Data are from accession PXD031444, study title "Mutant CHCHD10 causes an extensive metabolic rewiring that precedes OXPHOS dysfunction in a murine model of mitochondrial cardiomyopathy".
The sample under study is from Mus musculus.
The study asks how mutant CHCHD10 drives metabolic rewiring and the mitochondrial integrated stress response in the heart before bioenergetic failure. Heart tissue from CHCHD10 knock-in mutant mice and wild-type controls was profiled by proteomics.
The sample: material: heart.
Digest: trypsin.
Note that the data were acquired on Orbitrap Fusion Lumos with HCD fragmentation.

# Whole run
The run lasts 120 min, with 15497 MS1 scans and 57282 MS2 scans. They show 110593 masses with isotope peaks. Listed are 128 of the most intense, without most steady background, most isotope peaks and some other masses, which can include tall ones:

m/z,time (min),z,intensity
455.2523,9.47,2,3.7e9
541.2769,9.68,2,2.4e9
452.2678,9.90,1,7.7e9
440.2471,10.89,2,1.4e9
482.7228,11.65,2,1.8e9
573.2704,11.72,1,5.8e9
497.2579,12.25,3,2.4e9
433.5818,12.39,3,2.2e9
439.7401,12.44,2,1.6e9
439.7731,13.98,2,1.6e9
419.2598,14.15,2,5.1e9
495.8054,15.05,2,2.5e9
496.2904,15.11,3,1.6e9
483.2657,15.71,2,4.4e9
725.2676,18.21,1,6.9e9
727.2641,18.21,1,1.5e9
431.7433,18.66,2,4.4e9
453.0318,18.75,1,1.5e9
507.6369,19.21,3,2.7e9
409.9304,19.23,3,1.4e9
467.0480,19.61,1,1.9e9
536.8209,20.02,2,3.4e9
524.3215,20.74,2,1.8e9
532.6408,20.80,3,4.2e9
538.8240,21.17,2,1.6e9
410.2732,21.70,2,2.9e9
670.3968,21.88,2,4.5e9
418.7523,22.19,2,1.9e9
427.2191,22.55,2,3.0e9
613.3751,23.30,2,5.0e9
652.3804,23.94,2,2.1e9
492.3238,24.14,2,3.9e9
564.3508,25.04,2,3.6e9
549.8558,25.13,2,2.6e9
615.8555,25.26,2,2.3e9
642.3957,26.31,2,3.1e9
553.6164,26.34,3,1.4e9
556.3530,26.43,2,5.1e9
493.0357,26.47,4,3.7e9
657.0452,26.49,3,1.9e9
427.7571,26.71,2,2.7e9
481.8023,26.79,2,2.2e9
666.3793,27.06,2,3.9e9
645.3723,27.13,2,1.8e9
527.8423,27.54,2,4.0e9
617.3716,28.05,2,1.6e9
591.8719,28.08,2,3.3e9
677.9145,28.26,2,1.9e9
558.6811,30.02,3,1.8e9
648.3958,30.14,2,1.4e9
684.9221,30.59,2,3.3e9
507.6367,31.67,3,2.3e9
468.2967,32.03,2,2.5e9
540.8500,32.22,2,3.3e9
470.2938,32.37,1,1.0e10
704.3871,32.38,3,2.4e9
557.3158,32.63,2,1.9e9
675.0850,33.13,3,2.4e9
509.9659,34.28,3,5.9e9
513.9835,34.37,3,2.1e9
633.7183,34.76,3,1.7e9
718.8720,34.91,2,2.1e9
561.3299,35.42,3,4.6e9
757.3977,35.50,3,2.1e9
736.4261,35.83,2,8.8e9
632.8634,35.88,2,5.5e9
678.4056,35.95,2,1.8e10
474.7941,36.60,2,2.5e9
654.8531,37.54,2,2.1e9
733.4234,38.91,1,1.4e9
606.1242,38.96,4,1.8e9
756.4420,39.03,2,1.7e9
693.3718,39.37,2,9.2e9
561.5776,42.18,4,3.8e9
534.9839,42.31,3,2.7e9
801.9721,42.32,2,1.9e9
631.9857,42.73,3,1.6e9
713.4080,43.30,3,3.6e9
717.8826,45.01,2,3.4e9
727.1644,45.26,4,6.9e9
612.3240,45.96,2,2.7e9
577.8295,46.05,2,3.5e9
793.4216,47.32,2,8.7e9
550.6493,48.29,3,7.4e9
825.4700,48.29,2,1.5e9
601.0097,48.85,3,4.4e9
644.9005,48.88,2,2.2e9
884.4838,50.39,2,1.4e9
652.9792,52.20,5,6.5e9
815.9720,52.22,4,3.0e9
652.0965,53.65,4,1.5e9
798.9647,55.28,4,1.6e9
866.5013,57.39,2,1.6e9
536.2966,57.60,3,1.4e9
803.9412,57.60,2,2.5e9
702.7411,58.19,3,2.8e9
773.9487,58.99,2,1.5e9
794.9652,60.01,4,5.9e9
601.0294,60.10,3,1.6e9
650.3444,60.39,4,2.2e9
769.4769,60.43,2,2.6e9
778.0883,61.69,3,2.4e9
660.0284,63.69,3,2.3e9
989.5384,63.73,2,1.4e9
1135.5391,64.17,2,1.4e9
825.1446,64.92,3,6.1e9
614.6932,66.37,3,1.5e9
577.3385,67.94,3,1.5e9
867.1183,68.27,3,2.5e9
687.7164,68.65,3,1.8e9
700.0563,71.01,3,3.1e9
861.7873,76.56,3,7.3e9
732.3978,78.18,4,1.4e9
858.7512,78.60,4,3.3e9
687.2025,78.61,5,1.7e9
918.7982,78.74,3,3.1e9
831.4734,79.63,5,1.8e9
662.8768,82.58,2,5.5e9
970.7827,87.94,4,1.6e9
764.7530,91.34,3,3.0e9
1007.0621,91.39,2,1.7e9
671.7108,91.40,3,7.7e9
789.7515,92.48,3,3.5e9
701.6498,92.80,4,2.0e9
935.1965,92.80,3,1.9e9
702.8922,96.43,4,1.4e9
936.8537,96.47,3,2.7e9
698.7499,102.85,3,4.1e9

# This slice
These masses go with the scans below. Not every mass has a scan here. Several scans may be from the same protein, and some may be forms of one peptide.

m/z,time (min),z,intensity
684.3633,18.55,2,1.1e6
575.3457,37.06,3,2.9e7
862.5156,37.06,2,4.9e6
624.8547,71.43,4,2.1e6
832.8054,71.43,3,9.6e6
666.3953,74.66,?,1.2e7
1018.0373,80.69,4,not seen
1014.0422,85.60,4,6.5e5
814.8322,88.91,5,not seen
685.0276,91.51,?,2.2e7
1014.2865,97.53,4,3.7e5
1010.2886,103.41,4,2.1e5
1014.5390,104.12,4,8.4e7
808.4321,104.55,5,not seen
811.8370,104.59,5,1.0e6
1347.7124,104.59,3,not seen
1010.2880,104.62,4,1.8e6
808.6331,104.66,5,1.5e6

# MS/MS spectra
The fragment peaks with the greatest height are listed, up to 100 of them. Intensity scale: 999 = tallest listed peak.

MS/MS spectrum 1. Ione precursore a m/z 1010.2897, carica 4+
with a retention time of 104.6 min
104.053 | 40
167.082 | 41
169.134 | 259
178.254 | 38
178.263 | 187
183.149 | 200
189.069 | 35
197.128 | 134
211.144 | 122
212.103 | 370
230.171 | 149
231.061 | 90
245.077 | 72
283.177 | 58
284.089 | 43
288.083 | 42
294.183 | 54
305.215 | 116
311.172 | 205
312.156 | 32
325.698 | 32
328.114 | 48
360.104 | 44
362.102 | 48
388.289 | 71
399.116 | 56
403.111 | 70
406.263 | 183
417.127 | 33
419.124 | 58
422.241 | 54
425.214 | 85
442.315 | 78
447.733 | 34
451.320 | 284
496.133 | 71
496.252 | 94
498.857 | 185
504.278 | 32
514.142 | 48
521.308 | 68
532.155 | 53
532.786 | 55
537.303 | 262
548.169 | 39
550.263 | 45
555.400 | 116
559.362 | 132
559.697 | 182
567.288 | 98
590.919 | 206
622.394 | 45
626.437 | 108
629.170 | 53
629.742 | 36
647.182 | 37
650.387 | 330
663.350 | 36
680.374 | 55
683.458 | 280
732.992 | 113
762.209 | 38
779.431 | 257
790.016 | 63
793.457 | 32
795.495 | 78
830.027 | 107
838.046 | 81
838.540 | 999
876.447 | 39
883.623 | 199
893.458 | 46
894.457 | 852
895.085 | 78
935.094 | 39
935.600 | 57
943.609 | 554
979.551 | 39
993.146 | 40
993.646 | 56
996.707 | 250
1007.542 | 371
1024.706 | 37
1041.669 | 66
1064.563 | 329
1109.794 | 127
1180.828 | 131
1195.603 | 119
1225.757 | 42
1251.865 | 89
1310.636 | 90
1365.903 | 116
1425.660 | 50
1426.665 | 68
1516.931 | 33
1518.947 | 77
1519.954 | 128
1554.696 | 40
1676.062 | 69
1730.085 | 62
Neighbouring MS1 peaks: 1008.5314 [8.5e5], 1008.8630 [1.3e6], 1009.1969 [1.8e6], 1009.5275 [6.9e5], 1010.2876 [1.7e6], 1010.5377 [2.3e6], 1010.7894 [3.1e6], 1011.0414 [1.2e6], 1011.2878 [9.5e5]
Best match: (+304.21)-TMLEDLGMDDEGDDDPVPLPNVNAAILK(+304.21)K(+304.21)
Confidence: 99%
Assigned peaks:
451.320: y_1
883.623: y_2
442.315: y_2^2
996.707: y_3
498.857: y_3^2
1109.794: y_4
555.400: y_4^2
1180.828: y_5
590.919: y_5^2
1251.865: y_6
626.437: y_6^2
1365.903: y_7
683.458: y_7^2
732.992: y_8^2
790.016: y_9^2
1676.062: y_10
838.540: y_10^2
559.362: y_10^3
895.085: y_11^2
943.609: y_12^2
993.146: y_13^2
1041.669: y_14^2
406.263: b_1
537.303: b_2
650.387: b_3
779.431: b_4
894.457: b_5
1007.542: b_6
1064.563: b_7
1195.603: b_8
1310.636: b_9
1425.660: b_10
1554.696: b_11
830.027: y_10-17^2
935.094: y_12-17^2
876.447: b_5-18
622.394: a_3
979.551: a_6
169.134: PV-28 internal
183.149: PL-28 internal
189.069: GM internal
197.128: PV internal
211.144: PL internal
212.103: PN internal
231.061: DD internal
245.077: ED internal
288.083: GDD internal
294.183: PVP internal
311.172: PNV internal
312.156: DPV internal
328.114: DDP internal
360.104: DDE internal
362.102: MDD internal
403.111: GDDD internal
417.127: DDEG internal
419.124: GMDD internal
422.241: PLPN internal
425.214: PNVN internal
496.252: PNVNA internal
521.308: PLPNV internal
567.288: PNVNAA internal
104.053: immonium M
305.215: whole tag
559.697: y_10^3 M+1
935.600: y_12-17^2 M+1
993.646: y_13^2 M+1
1426.665: b_10 M+1

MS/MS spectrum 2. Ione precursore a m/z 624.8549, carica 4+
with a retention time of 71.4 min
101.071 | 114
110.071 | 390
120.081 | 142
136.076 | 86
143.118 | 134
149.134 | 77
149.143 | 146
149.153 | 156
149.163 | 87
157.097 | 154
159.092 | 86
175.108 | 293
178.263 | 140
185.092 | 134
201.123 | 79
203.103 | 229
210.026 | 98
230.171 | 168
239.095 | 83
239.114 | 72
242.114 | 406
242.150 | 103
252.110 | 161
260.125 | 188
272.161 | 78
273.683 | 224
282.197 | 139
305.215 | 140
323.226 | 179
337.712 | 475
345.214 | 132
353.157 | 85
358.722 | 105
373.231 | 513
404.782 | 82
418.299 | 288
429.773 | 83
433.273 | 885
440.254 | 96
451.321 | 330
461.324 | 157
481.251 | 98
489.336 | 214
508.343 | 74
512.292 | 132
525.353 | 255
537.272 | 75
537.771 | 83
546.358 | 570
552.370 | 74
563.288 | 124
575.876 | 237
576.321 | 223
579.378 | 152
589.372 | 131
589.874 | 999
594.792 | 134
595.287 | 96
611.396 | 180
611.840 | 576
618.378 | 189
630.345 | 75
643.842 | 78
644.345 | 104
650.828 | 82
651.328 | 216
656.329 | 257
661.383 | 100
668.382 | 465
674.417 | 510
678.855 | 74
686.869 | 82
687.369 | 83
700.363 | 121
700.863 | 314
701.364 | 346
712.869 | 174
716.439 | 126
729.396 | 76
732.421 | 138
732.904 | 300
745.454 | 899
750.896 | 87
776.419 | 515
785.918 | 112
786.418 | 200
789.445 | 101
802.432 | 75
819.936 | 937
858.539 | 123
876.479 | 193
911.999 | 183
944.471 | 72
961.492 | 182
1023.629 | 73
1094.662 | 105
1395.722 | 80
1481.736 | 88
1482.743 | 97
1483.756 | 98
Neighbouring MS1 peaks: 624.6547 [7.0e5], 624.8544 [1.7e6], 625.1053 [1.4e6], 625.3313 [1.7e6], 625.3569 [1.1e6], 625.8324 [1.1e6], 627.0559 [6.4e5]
Best match: (+304.21)-QLQALSSELAQARDETK(+304.21)
Confidence: 99%
Assigned peaks:
451.321: y_1
552.370: y_2
512.292: y_6^2
576.321: y_7^2
611.840: y_8^2
668.382: y_9^2
732.904: y_10^2
776.419: y_11^2
819.936: y_12^2
876.479: y_13^2
911.999: y_14^2
433.273: b_1
546.358: b_2
674.417: b_3
745.454: b_4
858.539: b_5
272.161: ALS internal
101.071: immonium Q
305.215: whole tag

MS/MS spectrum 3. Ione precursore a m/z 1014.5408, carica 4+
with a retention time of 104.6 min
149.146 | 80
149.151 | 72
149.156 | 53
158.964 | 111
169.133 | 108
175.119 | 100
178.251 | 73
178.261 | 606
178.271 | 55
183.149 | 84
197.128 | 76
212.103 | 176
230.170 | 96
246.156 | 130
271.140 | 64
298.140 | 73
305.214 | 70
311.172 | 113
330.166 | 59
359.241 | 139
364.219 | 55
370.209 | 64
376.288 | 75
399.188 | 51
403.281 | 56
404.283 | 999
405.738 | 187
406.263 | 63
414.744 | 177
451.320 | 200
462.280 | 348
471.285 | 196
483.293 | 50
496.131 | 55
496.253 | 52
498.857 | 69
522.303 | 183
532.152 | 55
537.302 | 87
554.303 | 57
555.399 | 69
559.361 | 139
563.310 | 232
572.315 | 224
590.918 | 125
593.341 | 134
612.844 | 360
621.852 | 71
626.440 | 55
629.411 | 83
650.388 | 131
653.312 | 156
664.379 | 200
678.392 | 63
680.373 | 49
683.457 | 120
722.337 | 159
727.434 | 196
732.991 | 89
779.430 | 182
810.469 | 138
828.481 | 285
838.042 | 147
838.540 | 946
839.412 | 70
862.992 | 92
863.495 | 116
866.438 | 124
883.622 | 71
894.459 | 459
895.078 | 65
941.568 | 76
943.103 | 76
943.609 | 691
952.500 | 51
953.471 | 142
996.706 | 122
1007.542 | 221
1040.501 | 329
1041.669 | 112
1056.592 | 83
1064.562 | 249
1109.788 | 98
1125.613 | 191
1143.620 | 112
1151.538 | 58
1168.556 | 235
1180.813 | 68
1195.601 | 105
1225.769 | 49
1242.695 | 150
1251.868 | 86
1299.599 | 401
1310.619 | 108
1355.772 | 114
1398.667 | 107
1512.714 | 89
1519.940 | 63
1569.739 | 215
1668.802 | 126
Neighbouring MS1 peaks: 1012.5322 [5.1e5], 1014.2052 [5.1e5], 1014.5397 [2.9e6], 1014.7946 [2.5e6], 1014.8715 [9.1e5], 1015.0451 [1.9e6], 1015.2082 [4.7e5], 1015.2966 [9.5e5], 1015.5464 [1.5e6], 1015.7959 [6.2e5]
Best match: (+304.21)-TMLEDLGM(+15.99)DNEGDDDPVPLPNVNAAILK(+304.21)K(+304.21) via the M+2 peak
Confidence: 50%
Next best: (+304.21)-TMLEDLGMDNEGDDDP(+15.99)VPLPNVNAAILK(+304.21)K(+304.21) via the M+2 peak (20%); (+304.21)-TMLEDLGM(+15.99)DDEGDDDPVPLPNVNAAILK(+304.21)K(+304.21) via the M+1 peak (15%); (+304.21)-TMLEDLGM(+15.99)DN(+0.98)EGDDDPVPLPNVNAAILK(+304.21)K(+304.21) via the M+1 peak (10%)
Assigned peaks under the best match:
451.320: y_1
883.622: y_2
996.706: y_3
498.857: y_3^2
1109.788: y_4
555.399: y_4^2
590.918: y_5^2
1251.868: y_6
626.440: y_6^2
683.457: y_7^2
732.991: y_8^2
838.540: y_10^2
559.361: y_10^3
895.078: y_11^2
943.609: y_12^2
629.411: y_12^3
1041.669: y_14^2
406.263: b_1
537.302: b_2
650.388: b_3
779.430: b_4
894.459: b_5
1007.542: b_6
1064.562: b_7
311.172: PNV internal
370.209: NAAI internal
496.253: PNVNA internal
305.214: whole tag

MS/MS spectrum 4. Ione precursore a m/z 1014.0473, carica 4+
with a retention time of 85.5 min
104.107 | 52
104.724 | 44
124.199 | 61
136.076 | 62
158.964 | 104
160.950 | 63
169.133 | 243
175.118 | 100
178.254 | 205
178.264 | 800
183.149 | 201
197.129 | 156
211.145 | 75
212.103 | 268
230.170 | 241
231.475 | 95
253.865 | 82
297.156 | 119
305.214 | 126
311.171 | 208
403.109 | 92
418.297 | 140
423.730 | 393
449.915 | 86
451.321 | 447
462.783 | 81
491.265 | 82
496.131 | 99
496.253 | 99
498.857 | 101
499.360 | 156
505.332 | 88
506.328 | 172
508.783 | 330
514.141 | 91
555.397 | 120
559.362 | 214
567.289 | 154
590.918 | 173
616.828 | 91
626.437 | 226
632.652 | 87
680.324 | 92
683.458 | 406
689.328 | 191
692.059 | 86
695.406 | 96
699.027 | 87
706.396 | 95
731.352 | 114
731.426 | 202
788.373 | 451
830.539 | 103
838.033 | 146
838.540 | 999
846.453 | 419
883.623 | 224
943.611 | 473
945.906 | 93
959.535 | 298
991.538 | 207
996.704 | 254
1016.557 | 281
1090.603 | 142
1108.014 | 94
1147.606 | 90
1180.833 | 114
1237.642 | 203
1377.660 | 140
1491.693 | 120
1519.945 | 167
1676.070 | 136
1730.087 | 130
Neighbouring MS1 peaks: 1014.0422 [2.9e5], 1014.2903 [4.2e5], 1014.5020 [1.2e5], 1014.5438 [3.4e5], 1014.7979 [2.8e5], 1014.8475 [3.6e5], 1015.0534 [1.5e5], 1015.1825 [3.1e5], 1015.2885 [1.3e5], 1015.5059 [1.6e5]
Best match: (+304.21)-TM(+15.99)LEDLGMDNEGDDDPVPLPNVNAAILK(+304.21)K(+304.21)
Confidence: 60%
Next best: (+304.21)-TMLEDLGM(+15.99)DNEGDDDPVPLPNVNAAILK(+304.21)K(+304.21) (30%)
Assigned peaks under the best match:
451.321: y_1
883.623: y_2
996.704: y_3
498.857: y_3^2
555.397: y_4^2
1180.833: y_5
590.918: y_5^2
626.437: y_6^2
683.458: y_7^2
1676.070: y_10
838.540: y_10^2
559.362: y_10^3
943.611: y_12^2
731.426: b_4-64
846.453: b_5-64
959.535: b_6-64
1016.557: b_7-64
1147.606: b_8-64
311.171: PNV internal
403.109: GDDD internal
496.253: PNVNA internal
567.289: PNVNAA internal
305.214: whole tag

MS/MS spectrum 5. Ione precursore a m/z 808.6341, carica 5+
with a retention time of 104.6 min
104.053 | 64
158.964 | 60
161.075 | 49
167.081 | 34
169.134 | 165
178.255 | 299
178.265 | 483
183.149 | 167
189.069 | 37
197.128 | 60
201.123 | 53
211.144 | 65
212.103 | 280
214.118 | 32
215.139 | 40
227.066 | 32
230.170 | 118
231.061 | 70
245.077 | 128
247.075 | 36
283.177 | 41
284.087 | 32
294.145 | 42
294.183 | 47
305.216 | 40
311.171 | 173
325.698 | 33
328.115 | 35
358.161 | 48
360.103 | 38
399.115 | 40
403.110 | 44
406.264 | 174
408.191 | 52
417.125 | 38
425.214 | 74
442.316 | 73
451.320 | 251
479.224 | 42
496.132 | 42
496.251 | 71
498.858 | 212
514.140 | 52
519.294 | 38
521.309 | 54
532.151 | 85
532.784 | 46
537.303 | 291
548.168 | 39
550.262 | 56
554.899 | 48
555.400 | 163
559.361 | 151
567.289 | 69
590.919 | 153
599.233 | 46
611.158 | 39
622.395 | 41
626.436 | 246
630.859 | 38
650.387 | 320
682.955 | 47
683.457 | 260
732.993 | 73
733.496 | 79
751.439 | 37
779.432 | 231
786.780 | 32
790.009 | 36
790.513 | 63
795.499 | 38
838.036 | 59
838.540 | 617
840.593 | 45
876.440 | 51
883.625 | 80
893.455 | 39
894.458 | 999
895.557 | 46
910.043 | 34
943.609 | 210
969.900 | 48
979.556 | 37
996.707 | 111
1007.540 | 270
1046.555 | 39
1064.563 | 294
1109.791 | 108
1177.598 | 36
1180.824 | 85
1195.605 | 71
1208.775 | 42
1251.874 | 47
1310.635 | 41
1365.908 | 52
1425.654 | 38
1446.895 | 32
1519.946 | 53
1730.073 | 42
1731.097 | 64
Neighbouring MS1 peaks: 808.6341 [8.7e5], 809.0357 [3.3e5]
Best match: (+304.21)-TMLEDLGMDDEGDDDPVPLPNVNAAILK(+304.21)K(+304.21) via the M+1 peak
Confidence: 99%
Assigned peaks:
451.320: y_1
883.625: y_2
442.316: y_2^2
996.707: y_3
498.858: y_3^2
1109.791: y_4
555.400: y_4^2
1180.824: y_5
590.919: y_5^2
1251.874: y_6
626.436: y_6^2
1365.908: y_7
683.457: y_7^2
732.993: y_8^2
790.009: y_9^2
838.540: y_10^2
559.361: y_10^3
943.609: y_12^2
406.264: b_1
537.303: b_2
650.387: b_3
779.432: b_4
894.458: b_5
1007.540: b_6
1064.563: b_7
1195.605: b_8
1310.635: b_9
1425.654: b_10
519.294: b_2-18
876.440: b_5-18
1046.555: b_7-18
1177.598: b_8-18
622.395: a_3
751.439: a_4
161.075: GM-28 internal
169.134: PV-28 internal
183.149: PL-28 internal
189.069: GM internal
197.128: PV internal
211.144: PL internal
212.103: PN internal
214.118: NV internal
227.066: ED-18 internal
231.061: DD internal
245.077: ED internal
247.075: MD internal
294.183: PVP internal
311.171: PNV internal
328.115: DDP internal
358.161: LED internal
360.103: DDE internal
403.110: GDDD internal
417.125: DDEG internal
425.214: PNVN internal
496.251: PNVNA internal
521.309: PLPNV internal
567.289: PNVNAA internal
104.053: immonium M
305.216: whole tag
733.496: y_8^2 M+1
790.513: y_9^2 M+1

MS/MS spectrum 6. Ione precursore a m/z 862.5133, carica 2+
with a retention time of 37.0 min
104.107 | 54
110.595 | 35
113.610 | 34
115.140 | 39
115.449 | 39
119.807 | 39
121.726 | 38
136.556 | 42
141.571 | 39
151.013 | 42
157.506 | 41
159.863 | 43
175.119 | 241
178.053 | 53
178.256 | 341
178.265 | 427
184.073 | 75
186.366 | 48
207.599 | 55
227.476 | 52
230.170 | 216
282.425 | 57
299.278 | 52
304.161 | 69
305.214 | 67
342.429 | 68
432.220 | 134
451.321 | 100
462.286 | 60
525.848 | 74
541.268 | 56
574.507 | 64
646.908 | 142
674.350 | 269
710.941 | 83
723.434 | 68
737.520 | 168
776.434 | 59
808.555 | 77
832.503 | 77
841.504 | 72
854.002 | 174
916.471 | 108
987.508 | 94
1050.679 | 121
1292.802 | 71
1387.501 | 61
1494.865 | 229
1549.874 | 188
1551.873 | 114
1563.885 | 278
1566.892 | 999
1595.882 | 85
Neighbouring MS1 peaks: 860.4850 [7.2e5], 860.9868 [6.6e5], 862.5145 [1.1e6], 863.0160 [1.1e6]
Best match: (+304.21)-K(+304.21)ALELEQER
Confidence: 99%
Assigned peaks:
175.119: y_1
304.161: y_2
432.220: y_3
674.350: y_5
916.471: y_7
987.508: y_8
737.520: b_1
808.555: b_2
1050.679: b_4
525.848: b_4^2
1292.802: b_6
646.908: b_6^2
710.941: b_7^2
854.002: precursor-17^2
305.214: whole tag

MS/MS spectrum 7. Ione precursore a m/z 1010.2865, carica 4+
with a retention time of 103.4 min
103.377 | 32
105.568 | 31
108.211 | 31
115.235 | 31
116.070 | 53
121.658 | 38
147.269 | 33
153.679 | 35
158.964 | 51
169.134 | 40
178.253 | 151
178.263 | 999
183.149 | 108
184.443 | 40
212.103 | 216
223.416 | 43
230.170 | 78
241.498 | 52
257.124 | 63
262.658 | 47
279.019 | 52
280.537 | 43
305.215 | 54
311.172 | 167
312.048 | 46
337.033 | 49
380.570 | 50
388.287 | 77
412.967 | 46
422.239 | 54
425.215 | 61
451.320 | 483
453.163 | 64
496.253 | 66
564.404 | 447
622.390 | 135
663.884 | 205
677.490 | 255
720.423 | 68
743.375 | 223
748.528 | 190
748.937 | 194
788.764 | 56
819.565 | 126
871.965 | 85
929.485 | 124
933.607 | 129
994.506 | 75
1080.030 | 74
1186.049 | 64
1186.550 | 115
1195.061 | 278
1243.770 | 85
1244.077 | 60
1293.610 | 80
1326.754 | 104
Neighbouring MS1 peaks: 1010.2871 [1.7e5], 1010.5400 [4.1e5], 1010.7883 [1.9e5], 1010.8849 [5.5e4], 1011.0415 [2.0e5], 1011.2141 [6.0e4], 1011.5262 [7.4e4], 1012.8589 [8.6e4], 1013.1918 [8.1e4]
Best match: (+304.21)-K(+304.21)TMLEDLGMDDEGDDDPVPLPNVNAAILK(+304.21)
Confidence: 99%
Assigned peaks:
451.320: y_1
564.404: y_2
677.490: y_3
748.528: y_4
819.565: y_5
933.607: y_6
1243.770: y_9
622.390: y_9^2
1326.754: b_6
663.884: b_6^2
720.423: b_7^2
748.937: b_8^2
871.965: b_10^2
929.485: b_11^2
1080.030: b_14^2
1195.061: b_16^2
1186.049: b_16-18^2
1186.550: b_16-17^2
212.103: PN internal
257.124: NAA internal
311.172: PNV internal
422.239: PLPN internal
425.215: PNVN internal
496.253: PNVNA internal
305.215: whole tag

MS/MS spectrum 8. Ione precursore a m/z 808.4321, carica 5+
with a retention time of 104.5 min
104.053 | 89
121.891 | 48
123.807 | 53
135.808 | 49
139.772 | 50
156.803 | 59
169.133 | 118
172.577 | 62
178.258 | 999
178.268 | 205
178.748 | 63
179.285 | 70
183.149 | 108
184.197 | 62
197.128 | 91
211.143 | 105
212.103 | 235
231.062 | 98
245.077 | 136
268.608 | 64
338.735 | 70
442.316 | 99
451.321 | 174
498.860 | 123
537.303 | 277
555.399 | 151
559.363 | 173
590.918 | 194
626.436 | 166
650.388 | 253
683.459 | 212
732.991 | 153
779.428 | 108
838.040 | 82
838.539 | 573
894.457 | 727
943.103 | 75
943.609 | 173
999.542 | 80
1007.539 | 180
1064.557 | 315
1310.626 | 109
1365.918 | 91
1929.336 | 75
The same neutral mass as scan 1, at another charge and at about the same time. The peaks in common include that scan's y_5^2, y_6^2, y_7, y_7^2, y_8^2, y_10^2, y_10^3 and y_12^2.
Best match: (+304.21)-TMLEDLGMDDEGDDDPVPLPNVNAAILK(+304.21)K(+304.21)
Confidence: 98%
Assigned peaks:
451.321: y_1
442.316: y_2^2
498.860: y_3^2
555.399: y_4^2
590.918: y_5^2
626.436: y_6^2
1365.918: y_7
683.459: y_7^2
732.991: y_8^2
838.539: y_10^2
559.363: y_10^3
943.609: y_12^2
537.303: b_2
650.388: b_3
779.428: b_4
894.457: b_5
1007.539: b_6
1064.557: b_7
1310.626: b_9
169.133: PV-28 internal
183.149: PL-28 internal
197.128: PV internal
211.143: PL internal
212.103: PN internal
231.062: DD internal
245.077: ED internal
104.053: immonium M

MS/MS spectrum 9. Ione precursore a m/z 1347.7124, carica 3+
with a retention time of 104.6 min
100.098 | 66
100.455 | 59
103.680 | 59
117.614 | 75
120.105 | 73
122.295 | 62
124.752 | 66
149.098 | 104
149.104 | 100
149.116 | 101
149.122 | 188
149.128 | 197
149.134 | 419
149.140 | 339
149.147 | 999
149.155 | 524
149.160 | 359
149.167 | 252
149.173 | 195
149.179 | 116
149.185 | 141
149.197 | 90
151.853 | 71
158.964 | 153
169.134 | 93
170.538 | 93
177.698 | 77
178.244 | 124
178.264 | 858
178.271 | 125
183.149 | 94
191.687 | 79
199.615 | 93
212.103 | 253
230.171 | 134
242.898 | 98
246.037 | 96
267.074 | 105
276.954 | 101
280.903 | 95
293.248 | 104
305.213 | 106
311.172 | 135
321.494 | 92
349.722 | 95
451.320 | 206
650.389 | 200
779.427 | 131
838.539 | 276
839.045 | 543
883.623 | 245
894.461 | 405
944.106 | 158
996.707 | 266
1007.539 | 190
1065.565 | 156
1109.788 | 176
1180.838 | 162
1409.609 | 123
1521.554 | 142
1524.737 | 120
Best match: (+304.21)-TMLEDLGMDDEGDDDPVPLPN(+0.98)VNAAILK(+304.21)K(+304.21) via the M+2 peak
Confidence: 50%
Next best: (+304.21)-TMLEDLGMDDEGDDDPVPLPNVN(+0.98)AAILK(+304.21)K(+304.21) via the M+2 peak (35%)
Assigned peaks under the best match:
451.320: y_1
883.623: y_2
996.707: y_3
1109.788: y_4
1180.838: y_5
839.045: y_10^2
944.106: y_12^2
650.389: b_3
779.427: b_4
894.461: b_5
1007.539: b_6
305.213: whole tag

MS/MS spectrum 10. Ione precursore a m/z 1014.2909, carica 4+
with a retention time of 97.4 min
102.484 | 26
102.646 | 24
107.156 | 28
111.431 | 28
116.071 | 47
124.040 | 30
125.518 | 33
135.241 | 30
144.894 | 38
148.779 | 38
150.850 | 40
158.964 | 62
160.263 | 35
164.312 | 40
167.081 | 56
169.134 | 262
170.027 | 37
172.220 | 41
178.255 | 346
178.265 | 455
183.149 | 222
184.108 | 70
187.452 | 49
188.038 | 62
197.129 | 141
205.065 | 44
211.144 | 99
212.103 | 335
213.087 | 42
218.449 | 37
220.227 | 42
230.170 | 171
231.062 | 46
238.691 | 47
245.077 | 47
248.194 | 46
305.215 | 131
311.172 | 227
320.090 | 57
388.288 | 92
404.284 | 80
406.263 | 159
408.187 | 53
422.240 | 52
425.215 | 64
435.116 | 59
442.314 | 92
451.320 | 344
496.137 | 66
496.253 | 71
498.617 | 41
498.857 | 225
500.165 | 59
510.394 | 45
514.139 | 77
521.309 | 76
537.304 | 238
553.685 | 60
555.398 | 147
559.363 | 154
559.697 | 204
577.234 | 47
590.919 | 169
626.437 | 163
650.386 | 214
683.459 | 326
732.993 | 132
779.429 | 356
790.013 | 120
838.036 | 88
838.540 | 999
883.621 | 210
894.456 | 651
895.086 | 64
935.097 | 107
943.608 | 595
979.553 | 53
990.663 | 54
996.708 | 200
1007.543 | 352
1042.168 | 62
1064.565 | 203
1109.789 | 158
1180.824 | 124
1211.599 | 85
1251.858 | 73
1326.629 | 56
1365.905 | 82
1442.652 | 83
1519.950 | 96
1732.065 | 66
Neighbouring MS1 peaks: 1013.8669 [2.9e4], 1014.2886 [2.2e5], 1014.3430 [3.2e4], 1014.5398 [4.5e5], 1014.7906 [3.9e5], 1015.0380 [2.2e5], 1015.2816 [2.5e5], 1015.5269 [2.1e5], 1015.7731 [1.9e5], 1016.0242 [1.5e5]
Compared with scan 1, the neutral mass is about 16.00 Da heavier. Recurring here: scan 1's y_7, y_7^2, y_8^2, y_9^2, y_10^2, y_10^3, y_11^2 and y_12^2. Shifted by that mass: that scan's b_8 to 1211.599, b_9 to 1326.629.
Best match: (+304.21)-TMLEDLGM(+15.99)DDEGDDDPVPLPNVNAAILK(+304.21)K(+304.21)
Confidence: 60%
Next best: (+304.21)-TMLEDLGM(+15.99)DNEGDDDPVPLPNVNAAILK(+304.21)K(+304.21) via the M+1 peak (35%)
Assigned peaks under the best match:
451.320: y_1
883.621: y_2
442.314: y_2^2
996.708: y_3
498.857: y_3^2
1109.789: y_4
555.398: y_4^2
1180.824: y_5
590.919: y_5^2
1251.858: y_6
626.437: y_6^2
1365.905: y_7
683.459: y_7^2
732.993: y_8^2
790.013: y_9^2
838.540: y_10^2
559.363: y_10^3
895.086: y_11^2
943.608: y_12^2
406.263: b_1
537.304: b_2
650.386: b_3
779.429: b_4
894.456: b_5
1007.543: b_6
1064.565: b_7
1211.599: b_8
1326.629: b_9
935.097: y_12-17^2
169.134: PV-28 internal
183.149: PL-28 internal
184.108: PN-28 internal
197.129: PV internal
205.065: GM(+15.99) internal
211.144: PL internal
212.103: PN internal
213.087: DP internal
231.062: DD internal
245.077: ED internal
311.172: PNV internal
320.090: GM(+15.99)D internal
422.240: PLPN internal
425.215: PNVN internal
435.116: GM(+15.99)DD internal
496.253: PNVNA internal
521.309: PLPNV internal
305.215: whole tag
559.697: y_10^3 M+1

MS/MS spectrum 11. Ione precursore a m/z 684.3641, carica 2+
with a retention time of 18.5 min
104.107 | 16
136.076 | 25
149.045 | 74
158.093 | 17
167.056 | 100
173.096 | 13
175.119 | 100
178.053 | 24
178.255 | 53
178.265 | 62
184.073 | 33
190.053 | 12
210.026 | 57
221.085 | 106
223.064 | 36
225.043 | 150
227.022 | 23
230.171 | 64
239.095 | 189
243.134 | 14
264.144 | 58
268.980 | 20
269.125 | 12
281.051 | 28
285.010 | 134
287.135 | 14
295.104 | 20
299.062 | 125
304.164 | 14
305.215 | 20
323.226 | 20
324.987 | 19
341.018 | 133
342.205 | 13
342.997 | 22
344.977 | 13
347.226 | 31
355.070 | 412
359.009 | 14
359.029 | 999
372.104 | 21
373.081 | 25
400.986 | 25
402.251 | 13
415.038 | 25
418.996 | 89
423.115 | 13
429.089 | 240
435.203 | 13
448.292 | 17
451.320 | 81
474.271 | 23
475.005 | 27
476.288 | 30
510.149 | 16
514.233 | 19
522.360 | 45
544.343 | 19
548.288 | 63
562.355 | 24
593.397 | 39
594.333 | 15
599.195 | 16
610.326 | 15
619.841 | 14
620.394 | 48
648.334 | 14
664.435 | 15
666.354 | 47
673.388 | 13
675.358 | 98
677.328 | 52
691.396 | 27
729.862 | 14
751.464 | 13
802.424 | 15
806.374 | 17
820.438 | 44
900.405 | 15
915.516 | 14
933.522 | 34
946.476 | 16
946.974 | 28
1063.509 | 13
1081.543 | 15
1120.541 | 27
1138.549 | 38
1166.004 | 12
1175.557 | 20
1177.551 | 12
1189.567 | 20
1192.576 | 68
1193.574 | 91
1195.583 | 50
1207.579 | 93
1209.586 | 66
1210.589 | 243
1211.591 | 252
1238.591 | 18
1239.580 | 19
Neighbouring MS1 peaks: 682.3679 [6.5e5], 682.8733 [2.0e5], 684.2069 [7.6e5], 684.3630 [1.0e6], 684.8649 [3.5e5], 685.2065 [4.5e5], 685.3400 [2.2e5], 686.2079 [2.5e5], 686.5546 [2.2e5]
Best match: EK(+304.21)EELMER
Confidence: 90%
Assigned peaks:
175.119: y_1
304.164: y_2
435.203: y_3
548.288: y_4
677.328: y_5
806.374: y_6
619.841: y_7^2
562.355: b_2
691.396: b_3
820.438: b_4
933.522: b_5
158.093: y_1-17
287.135: y_2-17
544.343: b_2-18
673.388: b_3-18
802.424: b_4-18
915.516: b_5-18
675.358: precursor-18^2
305.215: whole tag

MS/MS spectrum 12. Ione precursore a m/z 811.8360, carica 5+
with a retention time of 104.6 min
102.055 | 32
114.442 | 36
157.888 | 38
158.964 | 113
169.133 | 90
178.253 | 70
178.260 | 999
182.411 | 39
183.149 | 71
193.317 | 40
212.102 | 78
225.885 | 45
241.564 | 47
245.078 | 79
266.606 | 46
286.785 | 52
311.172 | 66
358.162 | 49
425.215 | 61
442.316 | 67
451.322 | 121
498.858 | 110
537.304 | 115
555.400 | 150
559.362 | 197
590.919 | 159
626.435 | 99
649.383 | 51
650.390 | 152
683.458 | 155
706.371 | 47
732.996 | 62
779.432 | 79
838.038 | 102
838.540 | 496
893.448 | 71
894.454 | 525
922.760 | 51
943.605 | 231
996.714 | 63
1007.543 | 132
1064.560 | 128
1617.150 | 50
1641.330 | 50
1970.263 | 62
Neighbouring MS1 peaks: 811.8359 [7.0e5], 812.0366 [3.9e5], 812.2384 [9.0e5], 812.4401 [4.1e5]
Best match: (+304.21)-TMLEDLGM(+15.99)DNEGDDDPVPLPNVNAAILK(+304.21)K(+304.21) via the M+2 peak
Confidence: 80%
Next best: (+304.21)-TMLEDLGMDNEGDDDP(+15.99)VPLPNVNAAILK(+304.21)K(+304.21) via the M+2 peak (10%)
Assigned peaks under the best match:
451.322: y_1
442.316: y_2^2
996.714: y_3
498.858: y_3^2
555.400: y_4^2
590.919: y_5^2
626.435: y_6^2
683.458: y_7^2
732.996: y_8^2
838.540: y_10^2
559.362: y_10^3
943.605: y_12^2
537.304: b_2
650.390: b_3
779.432: b_4
894.454: b_5
1007.543: b_6
1064.560: b_7
212.102: PN internal
245.078: ED internal
311.172: PNV internal
358.162: LED internal
425.215: PNVN internal
102.055: immonium E

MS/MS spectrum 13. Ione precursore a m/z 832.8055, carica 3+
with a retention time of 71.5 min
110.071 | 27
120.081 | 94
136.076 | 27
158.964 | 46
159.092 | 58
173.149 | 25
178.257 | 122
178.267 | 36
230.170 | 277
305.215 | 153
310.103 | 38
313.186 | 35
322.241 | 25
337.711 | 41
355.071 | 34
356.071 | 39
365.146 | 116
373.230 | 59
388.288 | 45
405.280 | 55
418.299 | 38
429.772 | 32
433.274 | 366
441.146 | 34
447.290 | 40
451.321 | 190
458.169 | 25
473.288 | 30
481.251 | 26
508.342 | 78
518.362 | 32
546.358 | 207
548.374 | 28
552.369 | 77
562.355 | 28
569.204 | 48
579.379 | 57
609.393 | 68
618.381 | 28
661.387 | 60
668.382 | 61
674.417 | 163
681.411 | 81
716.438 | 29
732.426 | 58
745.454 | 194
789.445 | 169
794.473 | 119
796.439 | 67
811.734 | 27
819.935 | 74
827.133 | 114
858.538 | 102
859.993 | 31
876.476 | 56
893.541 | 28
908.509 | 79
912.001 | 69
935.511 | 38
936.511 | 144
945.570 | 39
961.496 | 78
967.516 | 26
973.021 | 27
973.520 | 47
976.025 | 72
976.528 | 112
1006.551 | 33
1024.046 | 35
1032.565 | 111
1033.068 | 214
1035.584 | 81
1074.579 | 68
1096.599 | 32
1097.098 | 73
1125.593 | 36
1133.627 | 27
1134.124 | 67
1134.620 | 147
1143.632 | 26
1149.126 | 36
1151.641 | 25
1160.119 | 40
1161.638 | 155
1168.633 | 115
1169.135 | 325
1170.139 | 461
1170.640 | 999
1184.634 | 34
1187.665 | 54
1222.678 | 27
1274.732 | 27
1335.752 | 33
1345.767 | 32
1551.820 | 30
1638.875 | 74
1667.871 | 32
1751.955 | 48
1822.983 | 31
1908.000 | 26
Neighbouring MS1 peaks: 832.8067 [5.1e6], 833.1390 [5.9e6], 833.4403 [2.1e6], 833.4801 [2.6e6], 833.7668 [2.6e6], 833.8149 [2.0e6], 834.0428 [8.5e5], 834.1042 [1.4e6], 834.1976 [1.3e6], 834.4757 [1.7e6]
Same neutral mass as scan 2, at another charge and at about the same time. Shared peaks include scan 2's b_4, b_5, y_1, y_2, y_9^2, y_12^2, y_13^2 and y_14^2.
Best match: (+304.21)-QLQALSSELAQARDETK(+304.21)
Confidence: 99%
Assigned peaks:
451.321: y_1
552.369: y_2
681.411: y_3
796.439: y_4
1151.641: y_7
1222.678: y_8
1335.752: y_9
668.382: y_9^2
1551.820: y_11
1638.875: y_12
819.935: y_12^2
1751.955: y_13
876.476: y_13^2
1822.983: y_14
912.001: y_14^2
976.025: y_15^2
1032.565: y_16^2
433.274: b_1
546.358: b_2
674.417: b_3
745.454: b_4
858.538: b_5
945.570: b_6
1161.638: b_8
1274.732: b_9
1345.767: b_10
973.021: b_15^2
935.511: y_5-17
1006.551: y_6-17
1133.627: y_7-18
967.516: y_15-17^2
1024.046: y_16-17^2
1143.632: b_8-18
405.280: a_1
518.362: a_2
827.133: precursor-17^3
313.186: LQA internal
305.215: whole tag
973.520: b_15^2 M+1
976.528: y_15^2 M+1
1033.068: y_16^2 M+1
Likely co-fragmented peptide: (+304.21)-IAENNDLLWMDYHQK(+304.21)/3 at m/z 833.44, with y_2 579.379, b_3 618.381, y_3 716.438, b_4 732.426, b_6 961.496, b_7 1074.579, b_8 1187.665

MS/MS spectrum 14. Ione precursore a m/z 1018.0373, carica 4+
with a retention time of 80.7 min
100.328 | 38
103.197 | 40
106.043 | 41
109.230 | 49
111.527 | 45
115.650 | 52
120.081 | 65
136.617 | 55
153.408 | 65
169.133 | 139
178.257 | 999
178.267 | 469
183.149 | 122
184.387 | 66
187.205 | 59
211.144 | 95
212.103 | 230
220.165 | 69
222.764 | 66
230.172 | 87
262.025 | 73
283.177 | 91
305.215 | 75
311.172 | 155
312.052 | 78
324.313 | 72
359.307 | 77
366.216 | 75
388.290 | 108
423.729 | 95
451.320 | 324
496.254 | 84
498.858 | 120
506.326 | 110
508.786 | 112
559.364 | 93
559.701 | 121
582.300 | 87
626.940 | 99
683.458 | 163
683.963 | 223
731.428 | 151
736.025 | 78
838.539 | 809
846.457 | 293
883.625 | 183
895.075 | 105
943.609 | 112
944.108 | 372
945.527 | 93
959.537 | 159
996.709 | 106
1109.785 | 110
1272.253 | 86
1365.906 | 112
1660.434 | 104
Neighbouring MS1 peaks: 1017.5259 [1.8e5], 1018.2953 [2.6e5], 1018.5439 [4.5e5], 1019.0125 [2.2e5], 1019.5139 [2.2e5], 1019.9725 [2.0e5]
Best match: (+304.21)-TM(+15.99)LEDLGM(+15.99)DNEGDDDPVPLPNVNAAILK(+304.21)K(+304.21)
Confidence: 90%
Assigned peaks:
451.320: y_1
883.625: y_2
996.709: y_3
498.858: y_3^2
1109.785: y_4
1365.906: y_7
683.458: y_7^2
838.539: y_10^2
559.364: y_10^3
895.075: y_11^2
943.609: y_12^2
731.428: b_4-64
846.457: b_5-64
959.537: b_6-64
311.172: PNV internal
496.254: PNVNA internal
305.215: whole tag
559.701: y_10^3 M+1
683.963: y_7^2 M+1

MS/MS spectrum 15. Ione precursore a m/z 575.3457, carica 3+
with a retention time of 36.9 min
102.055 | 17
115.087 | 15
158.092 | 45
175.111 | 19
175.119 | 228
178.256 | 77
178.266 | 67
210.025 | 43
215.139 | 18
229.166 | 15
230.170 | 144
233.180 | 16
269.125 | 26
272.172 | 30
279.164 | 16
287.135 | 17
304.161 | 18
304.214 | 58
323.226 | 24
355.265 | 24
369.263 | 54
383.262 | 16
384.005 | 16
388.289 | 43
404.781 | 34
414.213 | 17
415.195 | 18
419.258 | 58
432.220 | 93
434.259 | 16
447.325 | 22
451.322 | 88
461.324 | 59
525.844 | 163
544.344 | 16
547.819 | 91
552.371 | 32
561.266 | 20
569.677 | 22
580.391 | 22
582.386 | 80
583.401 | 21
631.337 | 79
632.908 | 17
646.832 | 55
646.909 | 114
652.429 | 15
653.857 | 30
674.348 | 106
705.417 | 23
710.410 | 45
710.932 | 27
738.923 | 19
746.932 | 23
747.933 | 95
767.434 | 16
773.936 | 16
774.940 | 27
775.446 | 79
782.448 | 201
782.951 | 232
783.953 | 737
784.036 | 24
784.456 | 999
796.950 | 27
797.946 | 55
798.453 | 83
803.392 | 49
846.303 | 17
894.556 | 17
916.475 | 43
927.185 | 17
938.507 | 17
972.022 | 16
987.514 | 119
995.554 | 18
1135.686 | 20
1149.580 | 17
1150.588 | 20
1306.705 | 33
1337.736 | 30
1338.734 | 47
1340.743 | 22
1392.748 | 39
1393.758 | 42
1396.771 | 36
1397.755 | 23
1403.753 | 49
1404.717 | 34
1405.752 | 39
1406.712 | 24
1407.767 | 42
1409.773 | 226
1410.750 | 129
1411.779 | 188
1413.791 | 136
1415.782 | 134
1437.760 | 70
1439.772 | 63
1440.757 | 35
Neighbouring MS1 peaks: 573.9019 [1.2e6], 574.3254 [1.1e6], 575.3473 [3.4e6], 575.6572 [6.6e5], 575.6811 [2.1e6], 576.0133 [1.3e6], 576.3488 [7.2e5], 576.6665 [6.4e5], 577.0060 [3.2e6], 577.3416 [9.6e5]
The same neutral mass as scan 6, at another charge and at about the same time. Shared peaks include scan 6's b_6^2, b_7^2, y_1, y_2, y_3, y_5, y_7 and y_8.
Best match: (+304.21)-K(+304.21)ALELEQER
Confidence: 99%
Assigned peaks:
175.119: y_1
304.161: y_2
432.220: y_3
561.266: y_4
674.348: y_5
803.392: y_6
916.475: y_7
987.514: y_8
369.263: b_1^2
404.781: b_2^2
461.324: b_3^2
525.844: b_4^2
582.386: b_5^2
646.909: b_6^2
710.932: b_7^2
158.092: y_1-17
287.135: y_2-17
414.213: y_3-18
415.195: y_3-17
102.055: immonium E

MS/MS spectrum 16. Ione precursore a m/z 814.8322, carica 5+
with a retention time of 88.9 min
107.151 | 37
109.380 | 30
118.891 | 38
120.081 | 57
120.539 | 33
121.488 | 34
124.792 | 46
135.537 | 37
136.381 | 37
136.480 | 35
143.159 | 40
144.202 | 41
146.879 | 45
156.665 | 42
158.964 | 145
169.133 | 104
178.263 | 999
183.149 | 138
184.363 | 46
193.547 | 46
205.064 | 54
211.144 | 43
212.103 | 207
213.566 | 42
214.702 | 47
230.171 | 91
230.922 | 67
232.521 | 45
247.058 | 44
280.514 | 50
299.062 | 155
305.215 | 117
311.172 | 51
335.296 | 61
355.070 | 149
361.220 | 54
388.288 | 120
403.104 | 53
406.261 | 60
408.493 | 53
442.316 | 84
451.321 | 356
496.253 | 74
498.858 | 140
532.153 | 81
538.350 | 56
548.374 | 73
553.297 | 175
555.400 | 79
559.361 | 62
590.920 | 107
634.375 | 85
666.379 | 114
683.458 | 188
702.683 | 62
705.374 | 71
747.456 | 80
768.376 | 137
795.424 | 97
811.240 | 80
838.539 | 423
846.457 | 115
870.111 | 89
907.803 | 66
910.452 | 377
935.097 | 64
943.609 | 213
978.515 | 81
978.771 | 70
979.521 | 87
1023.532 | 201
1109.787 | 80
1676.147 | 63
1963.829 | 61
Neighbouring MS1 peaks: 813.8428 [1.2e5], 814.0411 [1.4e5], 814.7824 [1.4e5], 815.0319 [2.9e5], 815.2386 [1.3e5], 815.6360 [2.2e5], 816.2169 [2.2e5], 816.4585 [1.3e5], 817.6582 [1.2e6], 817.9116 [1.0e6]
Compared with scan 1, the neutral mass is about 31.99 Da heavier. Recurring here: scan 1's y_3^2, y_4, y_4^2, y_5^2, y_7^2, y_10^2, y_10^3 and y_12^2.
Best match: (+304.21)-TM(+15.99)LEDLGM(+15.99)DDEGDDDPVPLPNVNAAILK(+304.21)K(+304.21)
Confidence: 99%
Assigned peaks:
451.321: y_1
442.316: y_2^2
498.858: y_3^2
1109.787: y_4
555.400: y_4^2
590.920: y_5^2
683.458: y_7^2
838.539: y_10^2
559.361: y_10^3
943.609: y_12^2
406.261: b_1
553.297: b_2
666.379: b_3
795.424: b_4
910.452: b_5
1023.532: b_6
935.097: y_12-17^2
846.457: b_5-64
311.172: PNV internal
496.253: PNVNA internal
305.215: whole tag

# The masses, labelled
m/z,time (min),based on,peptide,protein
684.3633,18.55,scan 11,EK(+304.21)EELMER,Rdx
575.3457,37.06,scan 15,(+304.21)-K(+304.21)ALELEQER,Rdx
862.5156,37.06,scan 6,(+304.21)-K(+304.21)ALELEQER,Rdx
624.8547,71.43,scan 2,(+304.21)-QLQALSSELAQARDETK(+304.21),Rdx
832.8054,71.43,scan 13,(+304.21)-QLQALSSELAQARDETK(+304.21),Rdx
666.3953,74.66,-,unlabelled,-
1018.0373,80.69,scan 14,(+304.21)-TM(+15.99)LEDLGM(+15.99)DNEGDDDPVPLPNVNAAILK(+304.21)K(+304.21),a variant or close relative of Skp1
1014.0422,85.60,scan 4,(+304.21)-TM(+15.99)LEDLGMDNEGDDDPVPLPNVNAAILK(+304.21)K(+304.21) (site uncertain),a variant or close relative of Skp1
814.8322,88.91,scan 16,(+304.21)-TM(+15.99)LEDLGM(+15.99)DDEGDDDPVPLPNVNAAILK(+304.21)K(+304.21),Skp1
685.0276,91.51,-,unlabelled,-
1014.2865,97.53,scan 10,(+304.21)-TMLEDLGM(+15.99)DDEGDDDPVPLPNVNAAILK(+304.21)K(+304.21) (uncertain),"Skp1, if the peptide is right"
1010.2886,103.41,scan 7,(+304.21)-K(+304.21)TMLEDLGMDDEGDDDPVPLPNVNAAILK(+304.21),Skp1
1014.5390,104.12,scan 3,(+304.21)-TMLEDLGM(+15.99)DNEGDDDPVPLPNVNAAILK(+304.21)K(+304.21) via the M+2 peak (only a guess),"a variant or close relative of Skp1, if the peptide is right"
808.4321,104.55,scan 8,(+304.21)-TMLEDLGMDDEGDDDPVPLPNVNAAILK(+304.21)K(+304.21),Skp1
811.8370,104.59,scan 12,(+304.21)-TMLEDLGM(+15.99)DNEGDDDPVPLPNVNAAILK(+304.21)K(+304.21) via the M+2 peak (site uncertain),a variant or close relative of Skp1
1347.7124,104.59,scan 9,(+304.21)-TMLEDLGMDDEGDDDPVPLPN(+0.98)VNAAILK(+304.21)K(+304.21) via the M+2 peak (uncertain),Skp1
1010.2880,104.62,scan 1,(+304.21)-TMLEDLGMDDEGDDDPVPLPNVNAAILK(+304.21)K(+304.21),Skp1
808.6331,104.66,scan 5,(+304.21)-TMLEDLGMDDEGDDDPVPLPNVNAAILK(+304.21)K(+304.21) via the M+1 peak,Skp1

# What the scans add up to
- Scans 1, 4, 5, 7, 8, 9, 12, 14 and 16: 3 peptides of S-phase kinase-associated protein 1 (Skp1, Q9WTX5) or of its close relatives. Scans 3 and 10 may belong here too.
- Scans 2, 6, 11, 13 and 15: 3 peptides of Radixin (Rdx, P26043). These scans cover residues 343-350, 371-379 and 527-543 of its 583 residues.